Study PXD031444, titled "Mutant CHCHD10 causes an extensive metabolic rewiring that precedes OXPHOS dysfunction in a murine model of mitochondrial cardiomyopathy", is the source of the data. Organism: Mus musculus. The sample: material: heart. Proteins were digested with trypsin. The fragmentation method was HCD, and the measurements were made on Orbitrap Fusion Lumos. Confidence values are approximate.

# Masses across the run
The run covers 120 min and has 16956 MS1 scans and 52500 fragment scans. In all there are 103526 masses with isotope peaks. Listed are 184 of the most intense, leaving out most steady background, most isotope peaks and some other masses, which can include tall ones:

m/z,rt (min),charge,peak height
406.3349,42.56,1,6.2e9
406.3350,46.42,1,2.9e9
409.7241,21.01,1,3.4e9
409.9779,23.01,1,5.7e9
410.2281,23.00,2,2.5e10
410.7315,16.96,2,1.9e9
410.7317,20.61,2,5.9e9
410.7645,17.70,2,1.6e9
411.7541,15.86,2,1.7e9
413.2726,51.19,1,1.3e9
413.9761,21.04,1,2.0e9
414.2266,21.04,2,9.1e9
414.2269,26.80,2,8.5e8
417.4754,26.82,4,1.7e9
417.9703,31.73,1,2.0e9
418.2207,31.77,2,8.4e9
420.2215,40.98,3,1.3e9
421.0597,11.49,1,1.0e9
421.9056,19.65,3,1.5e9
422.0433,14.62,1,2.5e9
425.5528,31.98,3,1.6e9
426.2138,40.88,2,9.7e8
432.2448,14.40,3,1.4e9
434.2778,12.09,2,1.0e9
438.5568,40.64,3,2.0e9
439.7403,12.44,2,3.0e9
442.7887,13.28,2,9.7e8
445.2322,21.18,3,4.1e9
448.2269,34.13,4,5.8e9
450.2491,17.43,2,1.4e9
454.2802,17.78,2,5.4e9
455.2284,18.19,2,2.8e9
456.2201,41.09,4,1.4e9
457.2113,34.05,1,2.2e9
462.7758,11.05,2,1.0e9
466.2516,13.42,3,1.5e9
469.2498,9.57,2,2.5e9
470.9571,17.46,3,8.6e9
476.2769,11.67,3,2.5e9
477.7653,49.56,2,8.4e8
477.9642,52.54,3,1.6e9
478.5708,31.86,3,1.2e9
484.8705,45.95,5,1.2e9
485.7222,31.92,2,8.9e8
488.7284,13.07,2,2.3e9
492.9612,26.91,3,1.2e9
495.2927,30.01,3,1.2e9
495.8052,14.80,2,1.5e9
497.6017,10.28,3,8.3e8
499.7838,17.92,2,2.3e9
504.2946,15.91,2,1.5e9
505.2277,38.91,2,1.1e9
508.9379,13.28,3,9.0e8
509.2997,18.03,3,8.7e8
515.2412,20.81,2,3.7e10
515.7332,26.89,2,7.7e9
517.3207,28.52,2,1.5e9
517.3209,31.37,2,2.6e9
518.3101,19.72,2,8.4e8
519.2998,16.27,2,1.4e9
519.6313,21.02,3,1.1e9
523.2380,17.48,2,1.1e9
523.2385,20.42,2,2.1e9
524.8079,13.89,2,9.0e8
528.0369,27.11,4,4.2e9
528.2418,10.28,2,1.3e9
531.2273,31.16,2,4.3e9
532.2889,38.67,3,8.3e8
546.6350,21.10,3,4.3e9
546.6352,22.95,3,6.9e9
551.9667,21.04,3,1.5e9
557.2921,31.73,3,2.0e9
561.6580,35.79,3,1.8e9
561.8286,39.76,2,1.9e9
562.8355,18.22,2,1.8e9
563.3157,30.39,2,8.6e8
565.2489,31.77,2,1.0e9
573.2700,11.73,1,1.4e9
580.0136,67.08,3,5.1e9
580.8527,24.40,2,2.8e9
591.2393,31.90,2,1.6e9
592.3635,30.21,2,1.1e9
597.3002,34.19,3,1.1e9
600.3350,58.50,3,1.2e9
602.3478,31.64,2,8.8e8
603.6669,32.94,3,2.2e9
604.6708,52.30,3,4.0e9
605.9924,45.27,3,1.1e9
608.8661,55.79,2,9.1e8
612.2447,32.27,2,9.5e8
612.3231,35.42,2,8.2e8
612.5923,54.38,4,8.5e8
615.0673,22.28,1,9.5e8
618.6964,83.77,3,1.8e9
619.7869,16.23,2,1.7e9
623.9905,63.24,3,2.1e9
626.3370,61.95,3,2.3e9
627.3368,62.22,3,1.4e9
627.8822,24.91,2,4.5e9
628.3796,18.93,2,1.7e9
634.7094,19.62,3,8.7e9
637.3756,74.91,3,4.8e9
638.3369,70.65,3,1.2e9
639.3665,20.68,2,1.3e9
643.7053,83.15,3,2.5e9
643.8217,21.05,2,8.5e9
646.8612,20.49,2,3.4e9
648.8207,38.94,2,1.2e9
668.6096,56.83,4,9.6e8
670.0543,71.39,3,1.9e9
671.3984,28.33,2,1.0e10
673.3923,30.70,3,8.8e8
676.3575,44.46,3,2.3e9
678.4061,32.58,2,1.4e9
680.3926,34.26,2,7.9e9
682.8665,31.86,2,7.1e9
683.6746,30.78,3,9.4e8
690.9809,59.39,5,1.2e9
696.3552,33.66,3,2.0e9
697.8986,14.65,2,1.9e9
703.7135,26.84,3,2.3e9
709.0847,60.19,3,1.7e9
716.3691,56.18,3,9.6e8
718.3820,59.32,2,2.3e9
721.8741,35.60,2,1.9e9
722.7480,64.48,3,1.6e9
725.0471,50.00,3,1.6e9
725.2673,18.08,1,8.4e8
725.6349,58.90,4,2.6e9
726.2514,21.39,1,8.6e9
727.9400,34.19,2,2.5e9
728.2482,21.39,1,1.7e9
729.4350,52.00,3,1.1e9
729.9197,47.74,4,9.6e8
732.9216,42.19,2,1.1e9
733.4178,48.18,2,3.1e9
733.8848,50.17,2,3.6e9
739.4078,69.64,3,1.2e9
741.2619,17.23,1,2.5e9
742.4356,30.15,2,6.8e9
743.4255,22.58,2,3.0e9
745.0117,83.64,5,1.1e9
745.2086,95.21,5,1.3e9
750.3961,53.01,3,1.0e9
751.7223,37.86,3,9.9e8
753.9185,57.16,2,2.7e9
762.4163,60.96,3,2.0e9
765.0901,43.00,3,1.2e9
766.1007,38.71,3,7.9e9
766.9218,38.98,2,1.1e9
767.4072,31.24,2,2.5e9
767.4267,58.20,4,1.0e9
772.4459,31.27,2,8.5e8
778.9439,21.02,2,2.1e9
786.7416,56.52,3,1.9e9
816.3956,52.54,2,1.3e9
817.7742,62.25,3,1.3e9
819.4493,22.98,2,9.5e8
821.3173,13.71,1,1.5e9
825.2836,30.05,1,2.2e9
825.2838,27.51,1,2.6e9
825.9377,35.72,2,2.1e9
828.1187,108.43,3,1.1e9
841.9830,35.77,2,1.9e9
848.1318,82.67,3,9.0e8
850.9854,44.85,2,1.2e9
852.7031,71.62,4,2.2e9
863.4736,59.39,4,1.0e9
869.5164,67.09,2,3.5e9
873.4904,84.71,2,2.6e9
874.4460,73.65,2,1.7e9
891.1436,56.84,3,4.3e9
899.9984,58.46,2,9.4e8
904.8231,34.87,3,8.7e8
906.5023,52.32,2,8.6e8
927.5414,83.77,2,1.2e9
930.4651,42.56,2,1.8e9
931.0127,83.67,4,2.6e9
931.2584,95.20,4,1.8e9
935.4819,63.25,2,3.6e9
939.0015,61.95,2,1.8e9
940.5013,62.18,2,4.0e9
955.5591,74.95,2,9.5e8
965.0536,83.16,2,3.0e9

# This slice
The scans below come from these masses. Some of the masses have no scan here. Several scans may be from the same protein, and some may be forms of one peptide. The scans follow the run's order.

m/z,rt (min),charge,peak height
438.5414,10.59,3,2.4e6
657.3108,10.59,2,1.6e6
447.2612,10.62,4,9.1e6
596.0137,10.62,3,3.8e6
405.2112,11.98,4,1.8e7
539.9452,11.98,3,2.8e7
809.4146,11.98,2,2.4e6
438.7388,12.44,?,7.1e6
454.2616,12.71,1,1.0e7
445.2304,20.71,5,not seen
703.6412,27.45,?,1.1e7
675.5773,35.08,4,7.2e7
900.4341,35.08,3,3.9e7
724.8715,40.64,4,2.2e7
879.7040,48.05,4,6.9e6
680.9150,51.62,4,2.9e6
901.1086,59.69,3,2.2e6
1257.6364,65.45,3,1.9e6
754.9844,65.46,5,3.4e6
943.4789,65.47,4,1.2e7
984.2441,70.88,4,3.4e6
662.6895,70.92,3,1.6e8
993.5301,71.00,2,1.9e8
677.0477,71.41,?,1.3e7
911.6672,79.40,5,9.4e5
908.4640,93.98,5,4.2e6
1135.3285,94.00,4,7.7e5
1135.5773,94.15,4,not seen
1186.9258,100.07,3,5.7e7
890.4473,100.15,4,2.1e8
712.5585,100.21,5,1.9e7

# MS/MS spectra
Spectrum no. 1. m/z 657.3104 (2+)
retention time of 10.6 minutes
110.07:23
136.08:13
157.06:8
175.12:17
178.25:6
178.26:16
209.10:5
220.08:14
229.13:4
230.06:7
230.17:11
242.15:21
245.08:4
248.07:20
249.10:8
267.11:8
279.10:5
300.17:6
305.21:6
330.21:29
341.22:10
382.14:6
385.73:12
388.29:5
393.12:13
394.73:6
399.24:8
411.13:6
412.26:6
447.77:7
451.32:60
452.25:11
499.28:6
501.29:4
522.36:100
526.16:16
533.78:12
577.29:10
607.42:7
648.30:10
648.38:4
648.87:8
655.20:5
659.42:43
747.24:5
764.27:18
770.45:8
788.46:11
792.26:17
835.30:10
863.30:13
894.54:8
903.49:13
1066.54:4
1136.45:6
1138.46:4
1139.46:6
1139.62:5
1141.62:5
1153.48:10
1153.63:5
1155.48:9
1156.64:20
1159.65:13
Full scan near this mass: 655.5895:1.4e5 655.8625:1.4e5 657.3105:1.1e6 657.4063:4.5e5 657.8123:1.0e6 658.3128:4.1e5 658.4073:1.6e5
Peak identities: 110.07 [imm. H], 136.08 [imm. Y], 209.10 [HA internal], 220.08 [a2], 230.06 [b2-18], 245.08 [DE internal], 248.07 [b2], 249.10 [EH-18 internal], 267.11 [EH internal], 279.10 [YD internal], 305.21 [cleaved tag], 382.14 [DEH internal], 385.73 [y4-18^2+], 393.12 [b3-18], 394.73 [y4^2+], 411.13 [b3], 451.32 [y1], 452.25 [y5^2+], 522.36 [y2], 526.16 [b4], 533.78 [y6^2+], 577.29 [y7^2+], 648.30 [parent-18^2+], 655.20 [b5], 659.42 [y3], 764.27 [a6], 770.45 [y4-18], 788.46 [y4], 792.26 [b6], 835.30 [a7], 863.30 [b7], 903.49 [y5]
Candidates, best first:
  C(+57.02)SYDEHAK(+304.21) [99%]
Protein: Albumin (Alb, P07724)

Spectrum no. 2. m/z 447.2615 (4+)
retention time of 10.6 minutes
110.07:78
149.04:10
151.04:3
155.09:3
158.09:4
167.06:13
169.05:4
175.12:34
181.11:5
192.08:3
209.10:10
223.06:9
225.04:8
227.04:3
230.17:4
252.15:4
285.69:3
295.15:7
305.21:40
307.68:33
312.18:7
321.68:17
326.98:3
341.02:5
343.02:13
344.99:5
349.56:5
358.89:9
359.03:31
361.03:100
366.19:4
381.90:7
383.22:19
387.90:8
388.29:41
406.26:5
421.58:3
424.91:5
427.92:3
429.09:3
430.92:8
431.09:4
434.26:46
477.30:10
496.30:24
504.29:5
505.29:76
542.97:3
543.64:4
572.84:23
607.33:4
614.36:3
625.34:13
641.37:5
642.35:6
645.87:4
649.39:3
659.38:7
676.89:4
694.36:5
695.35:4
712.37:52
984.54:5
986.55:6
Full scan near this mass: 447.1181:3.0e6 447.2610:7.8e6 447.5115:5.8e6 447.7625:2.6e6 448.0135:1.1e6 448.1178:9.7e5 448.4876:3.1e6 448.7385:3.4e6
Peak identities: 110.07 [imm. H], 158.09 [y1-17], 175.12 [y1], 181.11 [AH-28 internal], 209.10 [AH internal], 295.15 [y2-17], 305.21 [cleaved tag], 312.18 [y2], 321.68 [b3^2+], 358.89 [b4^3+], 366.19 [y3-17], 383.22 [y3], 387.90 [b5^3+], 406.26 [a1], 427.92 [y8^3+], 430.92 [b6^3+], 434.26 [b1], 477.30 [a2], 496.30 [y4], 505.29 [b2], 572.84 [y7^2+], 607.33 [y5-18], 614.36 [a3], 625.34 [y5], 641.37 [y8^2+], 642.35 [b3], 645.87 [b6^2+], 649.39 [K(+304.21)SE internal], 676.89 [y9^2+], 694.36 [y6-18], 695.35 [y6-17], 712.37 [y6]
Candidates, best first:
  (+304.21)-EAHK(+304.21)SEIAHR [99%]
Protein: Albumin (Alb, P07724)

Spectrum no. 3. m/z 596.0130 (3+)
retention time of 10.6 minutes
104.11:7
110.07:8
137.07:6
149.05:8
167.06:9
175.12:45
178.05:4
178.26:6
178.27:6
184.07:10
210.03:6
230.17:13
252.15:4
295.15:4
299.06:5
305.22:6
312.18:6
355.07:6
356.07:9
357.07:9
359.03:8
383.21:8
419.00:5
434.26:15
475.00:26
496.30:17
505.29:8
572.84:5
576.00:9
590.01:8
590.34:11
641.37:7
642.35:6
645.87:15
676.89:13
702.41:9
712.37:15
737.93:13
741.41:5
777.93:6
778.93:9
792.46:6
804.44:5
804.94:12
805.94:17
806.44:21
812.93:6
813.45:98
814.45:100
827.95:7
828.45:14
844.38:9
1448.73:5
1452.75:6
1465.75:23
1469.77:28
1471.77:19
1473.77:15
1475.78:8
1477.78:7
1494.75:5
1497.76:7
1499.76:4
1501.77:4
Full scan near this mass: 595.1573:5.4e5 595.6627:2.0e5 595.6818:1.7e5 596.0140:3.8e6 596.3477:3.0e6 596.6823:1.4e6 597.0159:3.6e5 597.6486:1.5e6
The same neutral mass as scan 2, at another charge and at about the same time. Recurring here: that scan's y1, y2, y3, y4, y6, y7^2+, y8^2+ and y9^2+.
Peak identities: 110.07 [imm. H], 175.12 [y1], 295.15 [y2-17], 305.22 [cleaved tag], 312.18 [y2], 383.21 [y3], 434.26 [b1], 496.30 [y4], 505.29 [b2], 572.84 [y7^2+], 590.01 [parent-18^3+], 590.34 [parent-17^3+], 641.37 [y8^2+], 642.35 [b3], 645.87 [b6^2+], 676.89 [y9^2+], 702.41 [b7^2+], 712.37 [y6], 737.93 [b8^2+]
Candidates, best first:
  (+304.21)-EAHK(+304.21)SEIAHR [99%]
Protein: Albumin (Alb, P07724)

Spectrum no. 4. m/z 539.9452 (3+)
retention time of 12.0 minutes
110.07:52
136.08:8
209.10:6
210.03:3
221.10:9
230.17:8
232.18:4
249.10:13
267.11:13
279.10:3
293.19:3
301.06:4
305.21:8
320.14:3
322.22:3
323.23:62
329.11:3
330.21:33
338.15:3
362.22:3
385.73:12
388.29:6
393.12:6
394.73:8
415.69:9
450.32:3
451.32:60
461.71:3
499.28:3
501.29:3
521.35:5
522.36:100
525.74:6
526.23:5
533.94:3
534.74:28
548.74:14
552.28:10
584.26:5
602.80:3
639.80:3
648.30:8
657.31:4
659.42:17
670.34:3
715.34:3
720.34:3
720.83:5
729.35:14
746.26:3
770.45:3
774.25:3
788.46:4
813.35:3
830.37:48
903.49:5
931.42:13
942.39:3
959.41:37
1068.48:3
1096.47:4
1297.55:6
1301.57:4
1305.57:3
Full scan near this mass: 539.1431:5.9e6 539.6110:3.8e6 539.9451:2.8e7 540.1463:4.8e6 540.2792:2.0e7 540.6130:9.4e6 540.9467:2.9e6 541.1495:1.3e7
Against scan 1, the neutral mass is about 304.21 Da heavier. The peaks in common include that scan's y1, y2, y3, y4, y4^2+ and y5. Moved by the same mass: that scan's b2 to 552.28, b3 to 715.34, b4 to 830.37, b5 to 959.41, b6 to 1096.47.
Peak identities: 110.07 [imm. H], 136.08 [imm. Y], 209.10 [HA internal], 249.10 [EH-18 internal], 267.11 [EH internal], 279.10 [YD internal], 305.21 [cleaved tag], 320.14 [EHA-18 internal], 330.21 [y3^2+], 338.15 [EHA internal], 385.73 [y4-18^2+], 394.73 [y4^2+], 451.32 [y1], 522.36 [y2], 533.94 [parent-18^3+], 548.74 [b6^2+], 552.28 [b2], 584.26 [b7^2+], 659.42 [y3], 715.34 [b3], 770.45 [y4-18], 788.46 [y4], 830.37 [b4], 903.49 [y5], 931.42 [a5], 959.41 [b5], 1068.48 [a6], 1096.47 [b6]
Candidates, best first:
  (+304.21)-C(+57.02)SYDEHAK(+304.21) [99%]
Protein: Albumin (Alb, P07724)

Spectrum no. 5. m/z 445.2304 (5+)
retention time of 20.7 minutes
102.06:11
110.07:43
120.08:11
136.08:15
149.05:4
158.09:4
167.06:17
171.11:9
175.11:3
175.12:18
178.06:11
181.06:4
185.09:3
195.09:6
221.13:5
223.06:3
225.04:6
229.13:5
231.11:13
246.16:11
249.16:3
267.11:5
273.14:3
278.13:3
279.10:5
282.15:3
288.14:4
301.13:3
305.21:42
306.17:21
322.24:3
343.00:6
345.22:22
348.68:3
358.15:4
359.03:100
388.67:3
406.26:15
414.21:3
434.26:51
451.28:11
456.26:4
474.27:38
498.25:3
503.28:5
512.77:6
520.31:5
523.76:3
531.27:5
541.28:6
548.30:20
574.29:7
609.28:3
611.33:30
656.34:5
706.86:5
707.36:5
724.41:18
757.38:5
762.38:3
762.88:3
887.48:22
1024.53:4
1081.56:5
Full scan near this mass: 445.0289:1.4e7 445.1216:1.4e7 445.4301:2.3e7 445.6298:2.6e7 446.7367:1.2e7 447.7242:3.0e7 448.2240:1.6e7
Peak identities: 102.06 [imm. E], 110.07 [imm. H], 120.08 [imm. F], 136.08 [imm. Y], 158.09 [y1-17], 171.11 [VA internal], 175.12 [y1], 195.09 [GH internal], 229.13 [y2-17], 246.16 [y2], 267.11 [HE internal], 273.14 [HY-28 internal], 301.13 [HY internal], 305.21 [cleaved tag], 306.17 [y5^2+], 345.22 [y3], 358.15 [GHY internal], 406.26 [a1], 414.21 [HYL internal], 434.26 [b1], 456.26 [y4-18], 474.27 [y4], 512.77 [y8^2+], 520.31 [a2], 531.27 [b2-17], 541.28 [y9^2+], 548.30 [b2], 611.33 [y5], 724.41 [y6], 887.48 [y7], 1024.53 [y8], 1081.56 [y9]
Candidates, best first:
  (+304.21)-ENPTTFM(+15.99)GHYLHEVAR [90%]
Protein: Albumin (Alb, P07724)

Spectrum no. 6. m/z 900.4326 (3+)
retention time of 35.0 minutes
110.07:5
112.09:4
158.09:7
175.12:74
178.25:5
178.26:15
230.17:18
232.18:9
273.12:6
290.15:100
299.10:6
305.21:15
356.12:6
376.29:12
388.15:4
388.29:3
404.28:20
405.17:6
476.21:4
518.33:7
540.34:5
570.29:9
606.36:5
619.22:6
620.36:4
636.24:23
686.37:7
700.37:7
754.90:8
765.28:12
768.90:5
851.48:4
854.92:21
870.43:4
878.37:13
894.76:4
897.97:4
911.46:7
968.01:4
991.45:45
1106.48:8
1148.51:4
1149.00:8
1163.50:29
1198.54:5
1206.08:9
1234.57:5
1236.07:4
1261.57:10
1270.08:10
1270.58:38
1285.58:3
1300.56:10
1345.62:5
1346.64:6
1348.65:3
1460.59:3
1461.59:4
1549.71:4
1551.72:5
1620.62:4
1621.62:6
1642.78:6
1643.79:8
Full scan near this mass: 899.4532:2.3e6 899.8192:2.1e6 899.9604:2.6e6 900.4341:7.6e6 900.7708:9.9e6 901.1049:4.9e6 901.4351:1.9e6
Peak identities: 110.07 [imm. H], 112.09 [imm. R-17], 158.09 [y1-17], 175.12 [y1], 273.12 [y2-17], 290.15 [y2], 305.21 [cleaved tag], 376.29 [a1], 388.15 [y3-17], 404.28 [b1], 405.17 [y3], 476.21 [y4], 518.33 [b2], 540.34 [b4^2+], 619.22 [y5-17], 620.36 [b5^2+], 636.24 [y5], 700.37 [b6^2+], 765.28 [y6], 768.90 [b7^2+], 854.92 [b9^2+], 878.37 [y7], 894.76 [parent-17^3+], 911.46 [b10^2+], 968.01 [b11^2+], 991.45 [y8], 1106.48 [y9], 1148.51 [y16^2+], 1149.00 [y16^2+ isotope], 1163.50 [y10], 1300.56 [y11], 1460.59 [y12], 1461.59 [y12 isotope], 1620.62 [y13], 1621.62 [y13 isotope]
Candidates, best first:
  (+304.21)-VNK(+304.21)EC(+57.02)C(+57.02)HGDLLEC(+57.02)ADDR [99%]
Protein: Albumin (Alb, P07724)

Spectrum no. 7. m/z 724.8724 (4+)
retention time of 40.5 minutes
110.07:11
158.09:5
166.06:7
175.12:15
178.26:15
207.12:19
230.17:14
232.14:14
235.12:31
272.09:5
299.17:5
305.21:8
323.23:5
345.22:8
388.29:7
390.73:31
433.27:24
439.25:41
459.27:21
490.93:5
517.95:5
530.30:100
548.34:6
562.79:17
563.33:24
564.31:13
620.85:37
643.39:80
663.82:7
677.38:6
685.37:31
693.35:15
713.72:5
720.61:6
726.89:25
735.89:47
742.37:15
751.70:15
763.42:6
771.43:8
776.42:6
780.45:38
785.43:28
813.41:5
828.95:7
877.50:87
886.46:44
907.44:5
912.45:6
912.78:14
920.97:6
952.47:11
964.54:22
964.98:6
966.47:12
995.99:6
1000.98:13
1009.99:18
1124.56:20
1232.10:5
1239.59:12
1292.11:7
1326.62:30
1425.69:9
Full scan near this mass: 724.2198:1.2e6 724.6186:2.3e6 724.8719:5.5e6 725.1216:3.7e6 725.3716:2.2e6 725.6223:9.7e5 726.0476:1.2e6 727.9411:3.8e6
Peak identities: no ion series assigned
Candidates, best first: unassigned
Part of the spectrum fits: (+304.21)-QMEK(+304.21)DETVSDC(+57.02)SPHIANIGR, 4+, precursor 724.62. Ions: 175.12 [y1], 232.14 [y2], 345.22 [y3], 459.27 [y4], 530.30 [y5], 564.31 [b2], 643.39 [y6], 693.35 [b3], 780.45 [y7], 877.50 [y8], 1124.56 [y10], 1239.59 [y11], 1326.62 [y12], 1425.69 [y13]

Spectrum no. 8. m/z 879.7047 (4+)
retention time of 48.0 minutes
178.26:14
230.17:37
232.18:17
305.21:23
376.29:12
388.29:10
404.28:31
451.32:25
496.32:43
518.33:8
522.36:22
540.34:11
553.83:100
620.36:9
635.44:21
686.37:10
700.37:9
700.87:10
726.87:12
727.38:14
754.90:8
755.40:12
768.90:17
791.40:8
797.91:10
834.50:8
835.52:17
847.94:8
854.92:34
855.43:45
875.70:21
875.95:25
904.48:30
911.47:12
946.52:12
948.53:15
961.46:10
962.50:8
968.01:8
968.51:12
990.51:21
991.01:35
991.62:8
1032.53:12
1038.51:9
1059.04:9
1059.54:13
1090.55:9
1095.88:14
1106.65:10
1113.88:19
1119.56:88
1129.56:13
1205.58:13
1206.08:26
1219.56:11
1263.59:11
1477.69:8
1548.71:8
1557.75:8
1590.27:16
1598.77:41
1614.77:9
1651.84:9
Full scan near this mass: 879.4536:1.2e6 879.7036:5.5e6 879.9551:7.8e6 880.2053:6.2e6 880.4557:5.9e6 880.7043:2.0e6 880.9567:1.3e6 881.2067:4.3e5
Relative to scan 6, this peptide measures about 816.51 Da heavier. The peaks in common include that scan's b2, b4^2+, b5^2+, b6^2+, b7^2+, b9^2+, b10^2+ and b11^2+. Shifted by that mass: scan 6's y1 to 991.62 (y6 here), y2 to 1106.65 (y7 here).
Peak identities: 305.21 [cleaved tag], 376.29 [a1], 404.28 [b1], 451.32 [y1], 496.32 [y6^2+], 518.33 [b2], 522.36 [y2], 540.34 [b4^2+], 553.83 [y7^2+], 620.36 [b5^2+], 635.44 [y3], 700.37 [b6^2+], 700.87 [b6^2+ isotope], 726.87 [y10^2+], 727.38 [y10^2+ isotope], 768.90 [b7^2+], 791.40 [y11^2+], 835.52 [y5], 847.94 [y12^2+], 854.92 [b9^2+], 855.43 [b9^2+ isotope], 904.48 [y13^2+], 911.47 [b10^2+], 968.01 [b11^2+], 968.51 [b11^2+ isotope], 990.51 [y15^2+], 991.01 [y15^2+ isotope], 991.62 [y6], 1032.53 [b12^2+], 1059.04 [y16^2+], 1059.54 [y16^2+ isotope], 1106.65 [y7], 1205.58 [b15^2+], 1206.08 [b15^2+ isotope]
Candidates, best first:
  (+304.21)-VNK(+304.21)EC(+57.02)C(+57.02)HGDLLEC(+57.02)ADDRAELAK(+304.21) [99%]
Protein: Albumin (Alb, P07724)

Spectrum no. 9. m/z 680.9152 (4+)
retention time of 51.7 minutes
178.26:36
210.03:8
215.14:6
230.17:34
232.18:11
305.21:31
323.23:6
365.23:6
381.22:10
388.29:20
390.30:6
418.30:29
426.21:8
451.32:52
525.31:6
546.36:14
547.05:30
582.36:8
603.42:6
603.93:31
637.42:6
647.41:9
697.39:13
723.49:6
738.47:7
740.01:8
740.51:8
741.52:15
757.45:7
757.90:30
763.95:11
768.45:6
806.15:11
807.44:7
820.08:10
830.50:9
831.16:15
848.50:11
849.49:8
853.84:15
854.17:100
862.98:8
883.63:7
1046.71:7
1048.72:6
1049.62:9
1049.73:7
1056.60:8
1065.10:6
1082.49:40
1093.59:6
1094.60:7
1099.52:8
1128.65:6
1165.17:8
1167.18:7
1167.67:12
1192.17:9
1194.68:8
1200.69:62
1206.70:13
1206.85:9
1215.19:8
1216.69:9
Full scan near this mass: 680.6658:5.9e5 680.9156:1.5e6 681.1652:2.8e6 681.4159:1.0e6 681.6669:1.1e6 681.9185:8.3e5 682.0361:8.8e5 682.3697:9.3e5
Peak identities: 305.21 [cleaved tag], 390.30 [a1], 418.30 [b1], 451.32 [y1], 546.36 [b2], 547.05 [y6^3+], 603.93 [y5^2+], 647.41 [b3], 757.45 [b11^3+], 757.90 [b7^2+], 768.45 [y11^3+], 807.44 [b4], 820.08 [y6^2+], 862.98 [b9^2+], 883.63 [y2], 1082.49 [b6], 1206.85 [y5]
Candidates, best first:
  (+304.21)-LQTC(+57.02)C(+57.02)DK(+304.21)PLLK(+304.21)K(+304.21) [99%]
Protein: Albumin (Alb, P07724)

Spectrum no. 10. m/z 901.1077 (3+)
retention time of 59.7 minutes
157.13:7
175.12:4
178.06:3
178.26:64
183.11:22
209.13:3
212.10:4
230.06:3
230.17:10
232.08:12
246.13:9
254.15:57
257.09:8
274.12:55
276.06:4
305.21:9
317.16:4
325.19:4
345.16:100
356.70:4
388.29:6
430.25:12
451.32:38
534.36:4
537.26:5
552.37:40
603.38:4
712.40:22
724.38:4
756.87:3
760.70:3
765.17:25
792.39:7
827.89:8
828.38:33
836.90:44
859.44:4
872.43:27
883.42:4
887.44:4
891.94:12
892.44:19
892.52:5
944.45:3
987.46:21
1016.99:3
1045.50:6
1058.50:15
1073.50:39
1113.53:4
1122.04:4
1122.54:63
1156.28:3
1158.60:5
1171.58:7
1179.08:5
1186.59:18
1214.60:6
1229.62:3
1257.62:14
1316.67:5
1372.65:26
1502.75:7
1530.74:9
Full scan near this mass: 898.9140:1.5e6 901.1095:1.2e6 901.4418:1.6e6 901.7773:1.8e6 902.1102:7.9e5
Peak identities: 212.10 [PN internal], 232.08 [C(+57.02)A internal], 246.13 [a2], 274.12 [b2], 276.06 [DC(+57.02) internal], 305.21 [cleaved tag], 317.16 [a3], 325.19 [IPN internal], 345.16 [b3], 356.70 [y3^2+], 451.32 [y1], 534.36 [y2-18], 552.37 [y2], 712.40 [y3], 756.87 [b13-18^2+], 872.43 [y4], 987.46 [y5], 1016.99 [y14^2+], 1058.50 [y6], 1113.53 [y16-18^2+], 1122.54 [y16^2+], 1171.58 [y7], 1179.08 [y17^2+], 1214.60 [y18^2+], 1502.75 [a13], 1530.74 [b13]
Candidates, best first:
  LC(+57.02)AIPNLRENYGELADC(+57.02)C(+57.02)TK(+304.21) [99%]
Protein: Albumin (Alb, P07724)

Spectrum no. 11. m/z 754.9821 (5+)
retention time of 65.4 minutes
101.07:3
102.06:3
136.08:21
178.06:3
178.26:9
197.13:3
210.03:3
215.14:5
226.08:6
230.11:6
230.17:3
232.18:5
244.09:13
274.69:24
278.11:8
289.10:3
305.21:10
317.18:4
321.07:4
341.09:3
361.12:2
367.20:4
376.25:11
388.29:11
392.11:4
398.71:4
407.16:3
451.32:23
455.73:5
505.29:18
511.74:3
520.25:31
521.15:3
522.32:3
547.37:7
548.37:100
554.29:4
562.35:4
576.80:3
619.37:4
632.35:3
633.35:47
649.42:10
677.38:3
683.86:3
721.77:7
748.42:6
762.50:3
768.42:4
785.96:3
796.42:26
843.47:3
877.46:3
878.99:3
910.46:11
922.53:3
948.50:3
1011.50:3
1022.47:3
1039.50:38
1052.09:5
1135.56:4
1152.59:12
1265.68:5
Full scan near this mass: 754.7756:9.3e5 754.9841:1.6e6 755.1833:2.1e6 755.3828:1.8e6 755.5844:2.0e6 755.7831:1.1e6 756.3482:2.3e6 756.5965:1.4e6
Peak identities: 101.07 [imm. Q], 102.06 [imm. E], 136.08 [imm. Y], 197.13 [LT-18 internal], 215.14 [LT internal], 226.08 [NE-18 internal], 230.11 [TQ internal], 244.09 [NE internal], 274.69 [y2^2+], 278.11 [YN internal], 289.10 [QC(+57.02) internal], 305.21 [cleaved tag], 321.07 [C(+57.02)C(+57.02) internal], 361.12 [C(+57.02)AE internal], 376.25 [b1], 392.11 [C(+57.02)C(+57.02)A internal], 407.16 [YNE internal], 451.32 [y1], 505.29 [b2], 521.15 [C(+57.02)C(+57.02)AE internal], 548.37 [y2], 562.35 [K(+304.21)E internal], 619.37 [ADK(+304.21) internal], 633.35 [b3], 649.42 [y3], 677.38 [DK(+304.21)E internal], 748.42 [EADK(+304.21) internal], 762.50 [y4], 768.42 [a4], 785.96 [y8^2+], 796.42 [b4], 843.47 [y9^2+], 878.99 [y10^2+], 910.46 [b5], 922.53 [y5], 1011.50 [a6], 1022.47 [b6-17], 1039.50 [b6], 1135.56 [b7-17], 1152.59 [b7], 1265.68 [b8]
Candidates, best first:
  (+304.21)-AEQYNEILTQC(+57.02)C(+57.02)AEADK(+304.21)ESC(+57.02)LTPK(+304.21) [99%]
Protein: Albumin (Alb, P07724)

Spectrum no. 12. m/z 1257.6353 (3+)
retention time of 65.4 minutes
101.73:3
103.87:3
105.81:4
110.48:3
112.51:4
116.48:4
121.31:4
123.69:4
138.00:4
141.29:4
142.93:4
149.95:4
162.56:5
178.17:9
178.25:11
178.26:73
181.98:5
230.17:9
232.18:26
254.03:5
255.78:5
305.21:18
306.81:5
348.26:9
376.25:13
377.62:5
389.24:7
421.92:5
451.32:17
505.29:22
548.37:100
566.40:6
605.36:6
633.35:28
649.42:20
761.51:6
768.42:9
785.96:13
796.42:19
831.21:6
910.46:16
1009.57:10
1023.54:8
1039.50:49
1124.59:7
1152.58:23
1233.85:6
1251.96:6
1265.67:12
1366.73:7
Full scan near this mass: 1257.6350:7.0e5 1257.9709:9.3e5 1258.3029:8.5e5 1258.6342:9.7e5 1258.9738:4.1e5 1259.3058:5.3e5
Same neutral mass as scan 11, in a different charge state and at about the same time. Recurring here: scan 11's b5, b6, b7, b8, y1, y2, y3 and y8^2+.
Peak identities: 305.21 [cleaved tag], 348.26 [a1], 376.25 [b1], 451.32 [y1], 505.29 [b2], 548.37 [y2], 605.36 [a3], 633.35 [b3], 649.42 [y3], 768.42 [a4], 785.96 [y8^2+], 796.42 [b4], 910.46 [b5], 1009.57 [y6], 1039.50 [b6], 1124.59 [a7], 1152.58 [b7], 1251.96 [parent-17^3+], 1265.67 [b8], 1366.73 [b9]
Candidates, best first:
  (+304.21)-AEQYNEILTQC(+57.02)C(+57.02)AEADK(+304.21)ESC(+57.02)LTPK(+304.21) [99%]
Protein: Albumin (Alb, P07724)

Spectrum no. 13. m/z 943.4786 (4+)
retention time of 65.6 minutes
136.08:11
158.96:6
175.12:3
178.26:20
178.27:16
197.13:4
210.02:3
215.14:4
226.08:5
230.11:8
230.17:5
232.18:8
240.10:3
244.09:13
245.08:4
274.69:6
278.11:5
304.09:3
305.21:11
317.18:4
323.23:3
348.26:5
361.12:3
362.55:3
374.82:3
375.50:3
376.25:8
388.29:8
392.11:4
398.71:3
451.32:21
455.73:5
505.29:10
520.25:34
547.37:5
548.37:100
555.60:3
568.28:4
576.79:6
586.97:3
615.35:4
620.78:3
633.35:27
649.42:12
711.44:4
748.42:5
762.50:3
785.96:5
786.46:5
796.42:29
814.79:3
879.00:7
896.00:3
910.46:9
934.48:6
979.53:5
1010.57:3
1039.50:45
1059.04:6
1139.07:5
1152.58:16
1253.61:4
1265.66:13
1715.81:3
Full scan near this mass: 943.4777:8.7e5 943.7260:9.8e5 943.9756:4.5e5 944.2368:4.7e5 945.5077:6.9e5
Same neutral mass as scan 12, at another charge and at about the same time. The peaks in common include scan 12's b5, b6, b7, b8, y1, y2, y3 and y8^2+.
Peak identities: 136.08 [imm. Y], 197.13 [LT-18 internal], 215.14 [LT internal], 226.08 [NE-18 internal], 230.11 [TQ internal], 244.09 [NE internal], 274.69 [y2^2+], 278.11 [YN internal], 305.21 [cleaved tag], 348.26 [a1], 361.12 [C(+57.02)AE internal], 376.25 [b1], 392.11 [C(+57.02)C(+57.02)A internal], 451.32 [y1], 505.29 [b2], 548.37 [y2], 615.35 [b3-18], 633.35 [b3], 649.42 [y3], 748.42 [EADK(+304.21) internal], 762.50 [y4], 785.96 [y8^2+], 786.46 [y8^2+ isotope], 796.42 [b4], 879.00 [y10^2+], 910.46 [b5], 1039.50 [b6], 1059.04 [y13^2+], 1139.07 [y14^2+], 1152.58 [b7], 1253.61 [y16^2+], 1265.66 [b8]
Candidates, best first:
  (+304.21)-AEQYNEILTQC(+57.02)C(+57.02)AEADK(+304.21)ESC(+57.02)LTPK(+304.21) [99%]
Protein: Albumin (Alb, P07724)

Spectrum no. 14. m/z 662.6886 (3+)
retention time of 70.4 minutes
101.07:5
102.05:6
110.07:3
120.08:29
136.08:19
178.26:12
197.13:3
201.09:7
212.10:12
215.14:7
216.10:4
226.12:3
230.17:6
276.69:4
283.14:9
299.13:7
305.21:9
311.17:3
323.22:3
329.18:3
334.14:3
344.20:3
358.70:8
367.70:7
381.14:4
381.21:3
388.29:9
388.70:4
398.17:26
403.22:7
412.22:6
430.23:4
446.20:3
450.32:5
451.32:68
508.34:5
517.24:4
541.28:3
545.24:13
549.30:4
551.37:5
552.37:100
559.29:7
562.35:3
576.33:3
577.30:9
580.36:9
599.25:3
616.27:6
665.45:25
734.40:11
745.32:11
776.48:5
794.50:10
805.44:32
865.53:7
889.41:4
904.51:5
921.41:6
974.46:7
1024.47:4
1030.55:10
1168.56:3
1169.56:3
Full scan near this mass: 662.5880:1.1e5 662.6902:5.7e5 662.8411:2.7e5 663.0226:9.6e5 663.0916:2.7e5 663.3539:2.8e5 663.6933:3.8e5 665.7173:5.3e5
Peak identities: 101.07 [imm. Q], 102.05 [imm. E], 120.08 [imm. F], 197.13 [IT-18 internal], 201.09 [AE internal], 212.10 [PN internal], 215.14 [IT internal], 216.10 [SQ internal], 276.69 [y2^2+], 283.14 [PNA internal], 305.21 [cleaved tag], 311.17 [b3-18], 329.18 [b3], 334.14 [ADF internal], 398.17 [PNAD internal], 412.22 [b4-18], 430.23 [b4], 451.32 [y1], 545.24 [PNADF internal], 549.30 [a5], 552.37 [y2], 559.29 [b5-18], 577.30 [b5], 616.27 [PNADFA internal], 665.45 [y3], 776.48 [y4-18], 794.50 [y4], 865.53 [y5], 974.46 [b9]
Candidates, best first:
  LSQTFPNADFAEITK(+304.21) [99%]
Protein: Albumin (Alb, P07724)

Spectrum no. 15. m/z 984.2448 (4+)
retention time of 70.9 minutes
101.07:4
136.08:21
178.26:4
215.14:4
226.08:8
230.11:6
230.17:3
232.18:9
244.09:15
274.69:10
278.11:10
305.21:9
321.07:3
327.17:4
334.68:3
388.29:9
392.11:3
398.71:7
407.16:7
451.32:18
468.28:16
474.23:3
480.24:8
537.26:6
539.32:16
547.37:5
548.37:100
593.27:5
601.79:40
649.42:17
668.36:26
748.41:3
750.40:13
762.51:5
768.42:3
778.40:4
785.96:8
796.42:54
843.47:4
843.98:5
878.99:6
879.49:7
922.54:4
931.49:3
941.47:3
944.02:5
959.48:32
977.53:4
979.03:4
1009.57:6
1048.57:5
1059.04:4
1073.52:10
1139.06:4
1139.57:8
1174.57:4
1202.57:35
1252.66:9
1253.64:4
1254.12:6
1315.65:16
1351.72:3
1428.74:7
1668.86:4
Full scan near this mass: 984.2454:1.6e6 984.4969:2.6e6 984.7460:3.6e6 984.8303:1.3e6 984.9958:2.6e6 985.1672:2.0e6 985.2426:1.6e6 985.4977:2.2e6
Compared with scan 13, the neutral mass is about 163.06 Da heavier. Recurring here: scan 13's y2, y2^2+, y3, y4, y8^2+, y10^2+, y13^2+ and y14^2+. Shifted by that mass: scan 13's b1 to 539.32 (b2 here), b2 to 668.36 (b3 here), b3 to 796.42 (b4 here), b4 to 959.48 (b5 here), b5 to 1073.52 (b6 here).
Peak identities: 101.07 [imm. Q], 136.08 [imm. Y], 215.14 [LT internal], 226.08 [NE-18 internal], 230.11 [TQ internal], 244.09 [NE internal], 274.69 [y2^2+], 278.11 [YN internal], 305.21 [cleaved tag], 321.07 [C(+57.02)C(+57.02) internal], 392.11 [C(+57.02)C(+57.02)A internal], 407.16 [YNE internal], 451.32 [y1], 468.28 [b1], 539.32 [b2], 548.37 [y2], 649.42 [y3], 668.36 [b3], 748.41 [EADK(+304.21) internal], 762.51 [y4], 768.42 [a4], 778.40 [b4-18], 785.96 [y8^2+], 796.42 [b4], 843.47 [y9^2+], 843.98 [y9^2+ isotope], 878.99 [y10^2+], 879.49 [y10^2+ isotope], 922.54 [y5], 931.49 [a5], 941.47 [b5-18], 959.48 [b5], 979.03 [y12^2+], 1009.57 [y6], 1059.04 [y13^2+], 1073.52 [b6], 1139.06 [y14^2+], 1139.57 [y14^2+ isotope], 1174.57 [a7], 1202.57 [b7], 1315.65 [b8], 1428.74 [b9]
Candidates, best first:
  (+304.21)-YAEQYNEILTQC(+57.02)C(+57.02)AEADK(+304.21)ESC(+57.02)LTPK(+304.21) [99%]
Protein: Albumin (Alb, P07724)

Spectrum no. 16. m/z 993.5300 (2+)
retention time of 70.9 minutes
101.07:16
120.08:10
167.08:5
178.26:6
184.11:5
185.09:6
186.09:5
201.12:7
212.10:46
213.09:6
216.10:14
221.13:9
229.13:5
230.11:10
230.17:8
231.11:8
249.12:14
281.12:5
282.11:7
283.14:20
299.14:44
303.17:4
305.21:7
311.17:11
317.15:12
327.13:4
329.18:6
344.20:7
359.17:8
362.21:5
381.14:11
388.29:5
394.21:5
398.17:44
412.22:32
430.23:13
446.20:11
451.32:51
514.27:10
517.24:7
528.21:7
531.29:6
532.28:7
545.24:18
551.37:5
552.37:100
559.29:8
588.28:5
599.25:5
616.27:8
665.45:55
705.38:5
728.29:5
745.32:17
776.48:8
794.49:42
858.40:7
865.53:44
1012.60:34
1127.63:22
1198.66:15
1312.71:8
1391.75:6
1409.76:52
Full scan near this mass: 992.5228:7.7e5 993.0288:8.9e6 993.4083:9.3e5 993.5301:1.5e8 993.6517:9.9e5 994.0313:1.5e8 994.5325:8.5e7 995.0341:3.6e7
Same neutral mass as scan 14, in a different charge state. Shared peaks include scan 14's b3, b4, y1, y2, y3, y4 and y5.
Peak identities: 101.07 [imm. Q], 120.08 [imm. F], 184.11 [PN-28 internal], 186.09 [NA internal], 201.12 [b2], 212.10 [PN internal], 216.10 [SQ internal], 221.13 [TF-28 internal], 230.11 [QT internal], 231.11 [TF-18 internal], 249.12 [TF internal], 283.14 [PNA internal], 299.14 [SQT-18 internal], 305.21 [cleaved tag], 311.17 [b3-18], 317.15 [SQT internal], 329.18 [b3], 359.17 [FPN internal], 398.17 [PNAD internal], 412.22 [b4-18], 430.23 [b4], 451.32 [y1], 545.24 [PNADF internal], 552.37 [y2], 559.29 [b5-18], 616.27 [PNADFA internal], 665.45 [y3], 705.38 [y10^2+], 776.48 [y4-18], 794.49 [y4], 865.53 [y5], 1012.60 [y6], 1127.63 [y7], 1198.66 [y8], 1312.71 [y9], 1391.75 [y10-18], 1409.76 [y10]
Candidates, best first:
  LSQTFPNADFAEITK(+304.21) [99%]
Protein: Albumin (Alb, P07724)

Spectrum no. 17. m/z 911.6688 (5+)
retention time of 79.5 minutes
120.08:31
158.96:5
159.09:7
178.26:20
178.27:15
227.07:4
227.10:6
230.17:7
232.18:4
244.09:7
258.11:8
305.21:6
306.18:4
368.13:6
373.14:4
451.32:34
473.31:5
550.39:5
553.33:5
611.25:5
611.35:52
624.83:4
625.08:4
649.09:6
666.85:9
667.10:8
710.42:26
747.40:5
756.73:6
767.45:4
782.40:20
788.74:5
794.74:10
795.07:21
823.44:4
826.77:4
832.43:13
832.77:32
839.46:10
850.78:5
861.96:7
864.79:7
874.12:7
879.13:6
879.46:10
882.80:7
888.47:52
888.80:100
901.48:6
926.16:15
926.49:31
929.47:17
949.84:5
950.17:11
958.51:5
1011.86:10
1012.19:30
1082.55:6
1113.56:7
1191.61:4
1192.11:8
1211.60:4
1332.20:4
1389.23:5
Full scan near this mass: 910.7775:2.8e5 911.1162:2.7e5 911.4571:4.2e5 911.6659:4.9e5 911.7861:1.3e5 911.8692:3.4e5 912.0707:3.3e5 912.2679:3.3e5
Peak identities: 120.08 [imm. F], 258.11 [AAD internal], 305.21 [cleaved tag], 306.18 [y2^2+], 373.14 [EDQ internal], 451.32 [y1], 473.31 [b3^2+], 553.33 [b4^2+], 611.35 [y2], 710.42 [y3], 839.46 [y4], 1082.55 [y6], 1211.60 [y7]
Candidates, best first:
  (+304.21)-K(+304.21)AHC(+57.02)LSEVEHDTM(+15.99)PADLPAIAADFVEDQEVC(+57.02)K(+304.21) [90%]
Protein: Albumin (Alb, P07724)

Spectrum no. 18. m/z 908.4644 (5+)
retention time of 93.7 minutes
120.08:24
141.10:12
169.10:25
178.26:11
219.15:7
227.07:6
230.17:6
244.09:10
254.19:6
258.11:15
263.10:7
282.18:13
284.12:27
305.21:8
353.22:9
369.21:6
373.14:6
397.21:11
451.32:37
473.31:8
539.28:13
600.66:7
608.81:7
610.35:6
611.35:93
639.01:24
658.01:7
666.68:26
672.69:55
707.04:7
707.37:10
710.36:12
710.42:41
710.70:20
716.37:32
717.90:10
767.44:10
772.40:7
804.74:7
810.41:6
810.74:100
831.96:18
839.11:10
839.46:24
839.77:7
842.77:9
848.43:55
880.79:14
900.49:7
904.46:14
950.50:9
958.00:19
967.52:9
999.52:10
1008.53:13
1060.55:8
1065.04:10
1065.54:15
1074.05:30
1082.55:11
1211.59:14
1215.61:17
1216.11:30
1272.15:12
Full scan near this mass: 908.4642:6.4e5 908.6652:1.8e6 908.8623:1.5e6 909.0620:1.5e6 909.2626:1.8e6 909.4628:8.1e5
Compared with scan 17, this peptide measures about 16.02 Da lighter. Shared peaks include that scan's b3^2+, y1, y2, y3, y4, y6 and y7.
Peak identities: 120.08 [imm. F], 141.10 [PA-28 internal], 169.10 [PA internal], 244.09 [DQ internal], 258.11 [QE internal], 263.10 [DF internal], 282.18 [LPA internal], 284.12 [PAD internal], 305.21 [cleaved tag], 353.22 [PAIA internal], 373.14 [EDQ internal], 397.21 [PADL internal], 451.32 [y1], 473.31 [b3^2+], 539.28 [PAIAAD internal], 600.66 [b10^3+], 611.35 [y2], 639.01 [b11^3+], 672.69 [b12^3+], 710.42 [y3], 716.37 [b13^3+], 717.90 [b7^2+], 767.44 [b8^2+], 772.40 [b15^3+], 810.74 [b16^3+], 831.96 [b9^2+], 839.46 [y4], 848.43 [b17^3+], 880.79 [b18^3+], 900.49 [b10^2+], 904.46 [b19^3+], 950.50 [y5-17], 958.00 [b11^2+], 967.52 [y5], 999.52 [b12-18^2+], 1008.53 [b12^2+], 1065.04 [b13-18^2+], 1065.54 [b13-18^2+ isotope], 1074.05 [b13^2+], 1082.55 [y6], 1211.59 [y7], 1215.61 [b16^2+], 1216.11 [b16^2+ isotope], 1272.15 [b17^2+]
Candidates, best first:
  (+304.21)-K(+304.21)AHC(+57.02)LSEVEHDTMPADLPAIAADFVEDQEVC(+57.02)K(+304.21) [99%]
Protein: Albumin (Alb, P07724)

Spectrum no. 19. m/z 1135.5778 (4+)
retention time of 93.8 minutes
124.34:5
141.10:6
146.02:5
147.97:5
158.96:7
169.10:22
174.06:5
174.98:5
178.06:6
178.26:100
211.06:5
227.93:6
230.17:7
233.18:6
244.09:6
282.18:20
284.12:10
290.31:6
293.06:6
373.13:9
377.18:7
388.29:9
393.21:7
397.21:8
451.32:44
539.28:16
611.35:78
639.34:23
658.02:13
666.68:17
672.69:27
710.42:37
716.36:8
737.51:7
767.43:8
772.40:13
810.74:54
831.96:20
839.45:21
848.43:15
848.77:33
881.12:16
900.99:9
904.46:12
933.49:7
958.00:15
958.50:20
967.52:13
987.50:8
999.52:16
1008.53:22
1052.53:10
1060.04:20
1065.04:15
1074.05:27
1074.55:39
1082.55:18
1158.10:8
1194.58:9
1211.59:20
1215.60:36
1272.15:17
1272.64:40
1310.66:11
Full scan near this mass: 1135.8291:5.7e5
Peak identities: 141.10 [PA-28 internal], 169.10 [PA internal], 244.09 [DQ internal], 282.18 [LPA internal], 284.12 [PAD internal], 373.13 [EDQ internal], 397.21 [PADL internal], 451.32 [y1], 539.28 [PAIAAD internal], 611.35 [y2], 672.69 [b12^3+], 710.42 [y3], 716.36 [b13^3+], 737.51 [b1], 767.43 [b8^2+], 772.40 [b15^3+], 810.74 [b16^3+], 831.96 [b9^2+], 839.45 [y4], 848.43 [b17^3+], 848.77 [b17^3+ isotope], 904.46 [b19^3+], 958.00 [b11^2+], 958.50 [b11^2+ isotope], 967.52 [y5], 999.52 [b12-18^2+], 1008.53 [b12^2+], 1065.04 [b13-18^2+], 1074.05 [b13^2+], 1074.55 [b13^2+ isotope], 1082.55 [y6], 1158.10 [b15^2+], 1211.59 [y7], 1215.60 [b16^2+], 1272.15 [b17^2+], 1272.64 [b17^2+ isotope], 1310.66 [y8]
Candidates, best first:
  (+304.21)-K(+304.21)AHC(+57.02)LSEVEHDTMPADLPAIAADFVEDQEVC(+57.02)K(+304.21) picked at isotope +1 [99%]
Protein: Albumin (Alb, P07724)

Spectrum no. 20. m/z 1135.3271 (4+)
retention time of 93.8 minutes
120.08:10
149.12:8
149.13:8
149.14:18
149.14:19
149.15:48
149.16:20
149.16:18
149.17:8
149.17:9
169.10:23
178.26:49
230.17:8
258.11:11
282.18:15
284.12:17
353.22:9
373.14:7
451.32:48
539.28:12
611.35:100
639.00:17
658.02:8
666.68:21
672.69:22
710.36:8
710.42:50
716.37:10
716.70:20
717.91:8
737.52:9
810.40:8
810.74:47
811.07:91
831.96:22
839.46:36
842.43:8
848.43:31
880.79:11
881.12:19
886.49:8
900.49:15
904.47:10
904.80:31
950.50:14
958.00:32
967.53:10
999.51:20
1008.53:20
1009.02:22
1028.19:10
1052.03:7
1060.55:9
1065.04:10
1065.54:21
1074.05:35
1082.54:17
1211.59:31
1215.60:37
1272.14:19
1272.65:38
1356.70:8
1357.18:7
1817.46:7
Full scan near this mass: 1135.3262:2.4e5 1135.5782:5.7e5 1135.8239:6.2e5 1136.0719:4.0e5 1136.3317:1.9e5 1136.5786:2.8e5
The same neutral mass as scan 18, in a different charge state and at about the same time. The peaks in common include that scan's b19^3+, y1, y2, y3, y4, y5, y6 and y7.
Peak identities: 120.08 [imm. F], 169.10 [PA internal], 258.11 [QE internal], 282.18 [LPA internal], 284.12 [PAD internal], 353.22 [PAIA internal], 373.14 [EDQ internal], 451.32 [y1], 539.28 [PAIAAD internal], 611.35 [y2], 639.00 [b11^3+], 672.69 [b12^3+], 710.42 [y3], 716.37 [b13^3+], 716.70 [b13^3+ isotope], 717.91 [b7^2+], 737.52 [b1], 810.74 [b16^3+], 811.07 [b16^3+ isotope], 831.96 [b9^2+], 839.46 [y4], 848.43 [b17^3+], 880.79 [b18^3+], 881.12 [b18^3+ isotope], 900.49 [b10^2+], 904.47 [b19^3+], 904.80 [b19^3+ isotope], 950.50 [y5-17], 958.00 [b11^2+], 967.53 [y5], 999.51 [b12-18^2+], 1008.53 [b12^2+], 1065.04 [b13-18^2+], 1065.54 [b13-18^2+ isotope], 1074.05 [b13^2+], 1082.54 [y6], 1211.59 [y7], 1215.60 [b16^2+], 1272.14 [b17^2+], 1272.65 [b17^2+ isotope]
Candidates, best first:
  (+304.21)-K(+304.21)AHC(+57.02)LSEVEHDTMPADLPAIAADFVEDQEVC(+57.02)K(+304.21) [99%]
Protein: Albumin (Alb, P07724)

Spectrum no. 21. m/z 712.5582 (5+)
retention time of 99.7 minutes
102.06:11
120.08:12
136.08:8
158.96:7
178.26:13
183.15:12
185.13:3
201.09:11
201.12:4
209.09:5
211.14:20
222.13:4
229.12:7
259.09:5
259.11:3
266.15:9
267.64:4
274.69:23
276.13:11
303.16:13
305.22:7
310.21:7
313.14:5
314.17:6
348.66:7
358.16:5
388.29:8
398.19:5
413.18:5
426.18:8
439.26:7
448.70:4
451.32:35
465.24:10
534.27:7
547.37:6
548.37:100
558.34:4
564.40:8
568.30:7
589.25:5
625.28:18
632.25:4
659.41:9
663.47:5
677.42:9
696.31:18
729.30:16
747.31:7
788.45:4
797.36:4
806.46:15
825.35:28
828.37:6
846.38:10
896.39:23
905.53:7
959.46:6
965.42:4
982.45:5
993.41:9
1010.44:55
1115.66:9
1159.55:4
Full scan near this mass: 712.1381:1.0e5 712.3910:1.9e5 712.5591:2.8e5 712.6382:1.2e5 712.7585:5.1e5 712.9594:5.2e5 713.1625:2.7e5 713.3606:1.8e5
Peak identities: 102.06 [imm. E], 120.08 [imm. F], 136.08 [imm. Y], 183.15 [PL-28 internal], 185.13 [LA internal], 201.09 [AE internal], 201.12 [TV internal], 211.14 [PL internal], 229.12 [VE internal], 259.09 [EE internal], 266.15 [PPA internal], 274.69 [y2^2+], 276.13 [FQ internal], 305.22 [cleaved tag], 310.21 [PLV internal], 314.17 [LAE internal], 358.16 [VEE internal], 426.18 [PPAC(+57.02) internal], 439.26 [PLVE internal], 451.32 [y1], 465.24 [b1], 548.37 [y2], 558.34 [y7^2+], 568.30 [PLVEE internal], 589.25 [PPAC(+57.02)Y internal], 625.28 [b2], 659.41 [y3-18], 677.42 [y3], 696.31 [b3], 788.45 [y4-18], 797.36 [a4], 806.46 [y4], 825.35 [b4], 896.39 [b5], 905.53 [y5], 982.45 [a6], 993.41 [b6-17], 1010.44 [b6], 1115.66 [y7]
Candidates, best first:
  (+304.21)-C(+57.02)C(+57.02)AEANPPAC(+57.02)YGTVLAEFQPLVEEPK(+304.21) [90%]
Protein: Albumin (Alb, P07724)

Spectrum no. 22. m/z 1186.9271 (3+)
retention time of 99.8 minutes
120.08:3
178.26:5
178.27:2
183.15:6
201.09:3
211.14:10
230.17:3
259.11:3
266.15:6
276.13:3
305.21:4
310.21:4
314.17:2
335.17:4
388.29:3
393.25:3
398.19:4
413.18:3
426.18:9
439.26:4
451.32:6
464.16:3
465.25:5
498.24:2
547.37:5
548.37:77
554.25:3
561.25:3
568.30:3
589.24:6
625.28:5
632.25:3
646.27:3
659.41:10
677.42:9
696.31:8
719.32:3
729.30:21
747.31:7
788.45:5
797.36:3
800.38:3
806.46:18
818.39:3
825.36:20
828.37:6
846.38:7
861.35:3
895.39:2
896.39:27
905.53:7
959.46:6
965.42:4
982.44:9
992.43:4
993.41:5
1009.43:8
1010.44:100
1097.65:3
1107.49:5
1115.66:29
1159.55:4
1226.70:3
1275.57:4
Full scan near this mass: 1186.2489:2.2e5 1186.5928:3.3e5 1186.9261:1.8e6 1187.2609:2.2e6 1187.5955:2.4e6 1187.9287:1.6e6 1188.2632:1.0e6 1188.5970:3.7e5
Same neutral mass as scan 21, at another charge and at about the same time. Recurring here: scan 21's b5, b6, y1, y2, y3, y4, y5 and y7.
Peak identities: 120.08 [imm. F], 183.15 [PL-28 internal], 201.09 [AE internal], 211.14 [PL internal], 266.15 [PPA internal], 276.13 [FQ internal], 305.21 [cleaved tag], 310.21 [PLV internal], 314.17 [LAE internal], 426.18 [PPAC(+57.02) internal], 439.26 [PLVE internal], 451.32 [y1], 465.25 [b1], 548.37 [y2], 568.30 [PLVEE internal], 589.24 [PPAC(+57.02)Y internal], 625.28 [b2], 646.27 [PPAC(+57.02)YG internal], 659.41 [y3-18], 677.42 [y3], 696.31 [b3], 788.45 [y4-18], 797.36 [a4], 806.46 [y4], 825.36 [b4], 896.39 [b5], 905.53 [y5], 982.44 [a6], 992.43 [b6-18], 993.41 [b6-17], 1010.44 [b6], 1097.65 [y7-18], 1107.49 [b7], 1115.66 [y7], 1226.70 [y8-17], 1275.57 [b9]
Candidates, best first:
  (+304.21)-C(+57.02)C(+57.02)AEANPPAC(+57.02)YGTVLAEFQPLVEEPK(+304.21) [99%]
Protein: Albumin (Alb, P07724)

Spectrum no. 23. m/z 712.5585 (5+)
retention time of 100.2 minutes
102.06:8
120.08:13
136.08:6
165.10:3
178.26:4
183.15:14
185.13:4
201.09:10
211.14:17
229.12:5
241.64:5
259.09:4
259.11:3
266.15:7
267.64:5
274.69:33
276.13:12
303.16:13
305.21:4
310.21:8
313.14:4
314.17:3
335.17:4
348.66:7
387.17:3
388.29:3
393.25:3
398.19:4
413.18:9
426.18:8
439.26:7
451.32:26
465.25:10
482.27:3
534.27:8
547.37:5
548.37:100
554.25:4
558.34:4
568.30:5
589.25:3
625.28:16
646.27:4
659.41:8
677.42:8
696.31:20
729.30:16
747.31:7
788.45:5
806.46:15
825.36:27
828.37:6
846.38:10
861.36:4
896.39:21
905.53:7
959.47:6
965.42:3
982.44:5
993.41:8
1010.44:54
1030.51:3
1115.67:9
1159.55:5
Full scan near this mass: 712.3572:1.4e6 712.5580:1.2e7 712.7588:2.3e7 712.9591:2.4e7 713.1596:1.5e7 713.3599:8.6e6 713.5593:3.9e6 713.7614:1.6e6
Same precursor as scan 21. The peaks in common include scan 21's y1, y2, y2^2+, y3, y4, y5, y7 and y7^2+.
Peak identities: 102.06 [imm. E], 120.08 [imm. F], 136.08 [imm. Y], 183.15 [PL-28 internal], 185.13 [LA internal], 201.09 [AE internal], 211.14 [PL internal], 229.12 [VE internal], 259.09 [EE internal], 266.15 [PPA internal], 274.69 [y2^2+], 276.13 [FQ internal], 305.21 [cleaved tag], 310.21 [PLV internal], 314.17 [LAE internal], 426.18 [PPAC(+57.02) internal], 439.26 [PLVE internal], 451.32 [y1], 465.25 [b1], 548.37 [y2], 558.34 [y7^2+], 568.30 [PLVEE internal], 589.25 [PPAC(+57.02)Y internal], 625.28 [b2], 646.27 [PPAC(+57.02)YG internal], 659.41 [y3-18], 677.42 [y3], 696.31 [b3], 788.45 [y4-18], 806.46 [y4], 825.36 [b4], 896.39 [b5], 905.53 [y5], 982.44 [a6], 993.41 [b6-17], 1010.44 [b6], 1115.67 [y7]
Candidates, best first:
  (+304.21)-C(+57.02)C(+57.02)AEANPPAC(+57.02)YGTVLAEFQPLVEEPK(+304.21) [90%]
Protein: Albumin (Alb, P07724)

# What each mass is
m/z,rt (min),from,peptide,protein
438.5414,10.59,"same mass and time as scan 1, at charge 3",C(+57.02)SYDEHAK(+304.21),Alb
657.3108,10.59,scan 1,C(+57.02)SYDEHAK(+304.21),Alb
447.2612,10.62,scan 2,(+304.21)-EAHK(+304.21)SEIAHR,Alb
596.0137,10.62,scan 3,(+304.21)-EAHK(+304.21)SEIAHR,Alb
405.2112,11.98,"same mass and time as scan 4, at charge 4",(+304.21)-C(+57.02)SYDEHAK(+304.21),Alb
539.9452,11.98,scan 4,(+304.21)-C(+57.02)SYDEHAK(+304.21),Alb
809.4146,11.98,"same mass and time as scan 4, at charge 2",(+304.21)-C(+57.02)SYDEHAK(+304.21),Alb
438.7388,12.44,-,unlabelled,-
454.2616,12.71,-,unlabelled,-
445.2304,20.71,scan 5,(+304.21)-ENPTTFM(+15.99)GHYLHEVAR,Alb
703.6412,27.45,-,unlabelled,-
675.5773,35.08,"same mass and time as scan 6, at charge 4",(+304.21)-VNK(+304.21)EC(+57.02)C(+57.02)HGDLLEC(+57.02)ADDR,Alb
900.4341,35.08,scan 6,(+304.21)-VNK(+304.21)EC(+57.02)C(+57.02)HGDLLEC(+57.02)ADDR,Alb
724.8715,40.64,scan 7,unlabelled,-
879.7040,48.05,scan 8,(+304.21)-VNK(+304.21)EC(+57.02)C(+57.02)HGDLLEC(+57.02)ADDRAELAK(+304.21),Alb
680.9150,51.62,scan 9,(+304.21)-LQTC(+57.02)C(+57.02)DK(+304.21)PLLK(+304.21)K(+304.21),Alb
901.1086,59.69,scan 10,LC(+57.02)AIPNLRENYGELADC(+57.02)C(+57.02)TK(+304.21),Alb
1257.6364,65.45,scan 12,(+304.21)-AEQYNEILTQC(+57.02)C(+57.02)AEADK(+304.21)ESC(+57.02)LTPK(+304.21),Alb
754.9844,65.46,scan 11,(+304.21)-AEQYNEILTQC(+57.02)C(+57.02)AEADK(+304.21)ESC(+57.02)LTPK(+304.21),Alb
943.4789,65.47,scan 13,(+304.21)-AEQYNEILTQC(+57.02)C(+57.02)AEADK(+304.21)ESC(+57.02)LTPK(+304.21),Alb
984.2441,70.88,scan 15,(+304.21)-YAEQYNEILTQC(+57.02)C(+57.02)AEADK(+304.21)ESC(+57.02)LTPK(+304.21),Alb
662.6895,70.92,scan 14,LSQTFPNADFAEITK(+304.21),Alb
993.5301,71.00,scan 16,LSQTFPNADFAEITK(+304.21),Alb
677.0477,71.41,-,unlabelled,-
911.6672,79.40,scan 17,(+304.21)-K(+304.21)AHC(+57.02)LSEVEHDTM(+15.99)PADLPAIAADFVEDQEVC(+57.02)K(+304.21),Alb
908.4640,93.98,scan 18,(+304.21)-K(+304.21)AHC(+57.02)LSEVEHDTMPADLPAIAADFVEDQEVC(+57.02)K(+304.21),Alb
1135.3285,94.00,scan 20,(+304.21)-K(+304.21)AHC(+57.02)LSEVEHDTMPADLPAIAADFVEDQEVC(+57.02)K(+304.21),Alb
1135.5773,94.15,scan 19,(+304.21)-K(+304.21)AHC(+57.02)LSEVEHDTMPADLPAIAADFVEDQEVC(+57.02)K(+304.21) picked at isotope +1,Alb
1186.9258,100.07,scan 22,(+304.21)-C(+57.02)C(+57.02)AEANPPAC(+57.02)YGTVLAEFQPLVEEPK(+304.21),Alb
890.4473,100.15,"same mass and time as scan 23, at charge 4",(+304.21)-C(+57.02)C(+57.02)AEANPPAC(+57.02)YGTVLAEFQPLVEEPK(+304.21),Alb
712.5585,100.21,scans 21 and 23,(+304.21)-C(+57.02)C(+57.02)AEANPPAC(+57.02)YGTVLAEFQPLVEEPK(+304.21),Alb

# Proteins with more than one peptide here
- Scans 1, 2, 3, 4, 5, 6, 8, 9, 10, 11, 12, 13, 14, 15, 16, 17, 18, 19, 20, 21, 22 and 23: 12 peptides of Albumin (Alb, P07724). These scans cover residues 25-34, 58-65, 98-117, 153-168, 181-205, 243-257, 265-286, 299-341 and 384-409 of its 608 residues.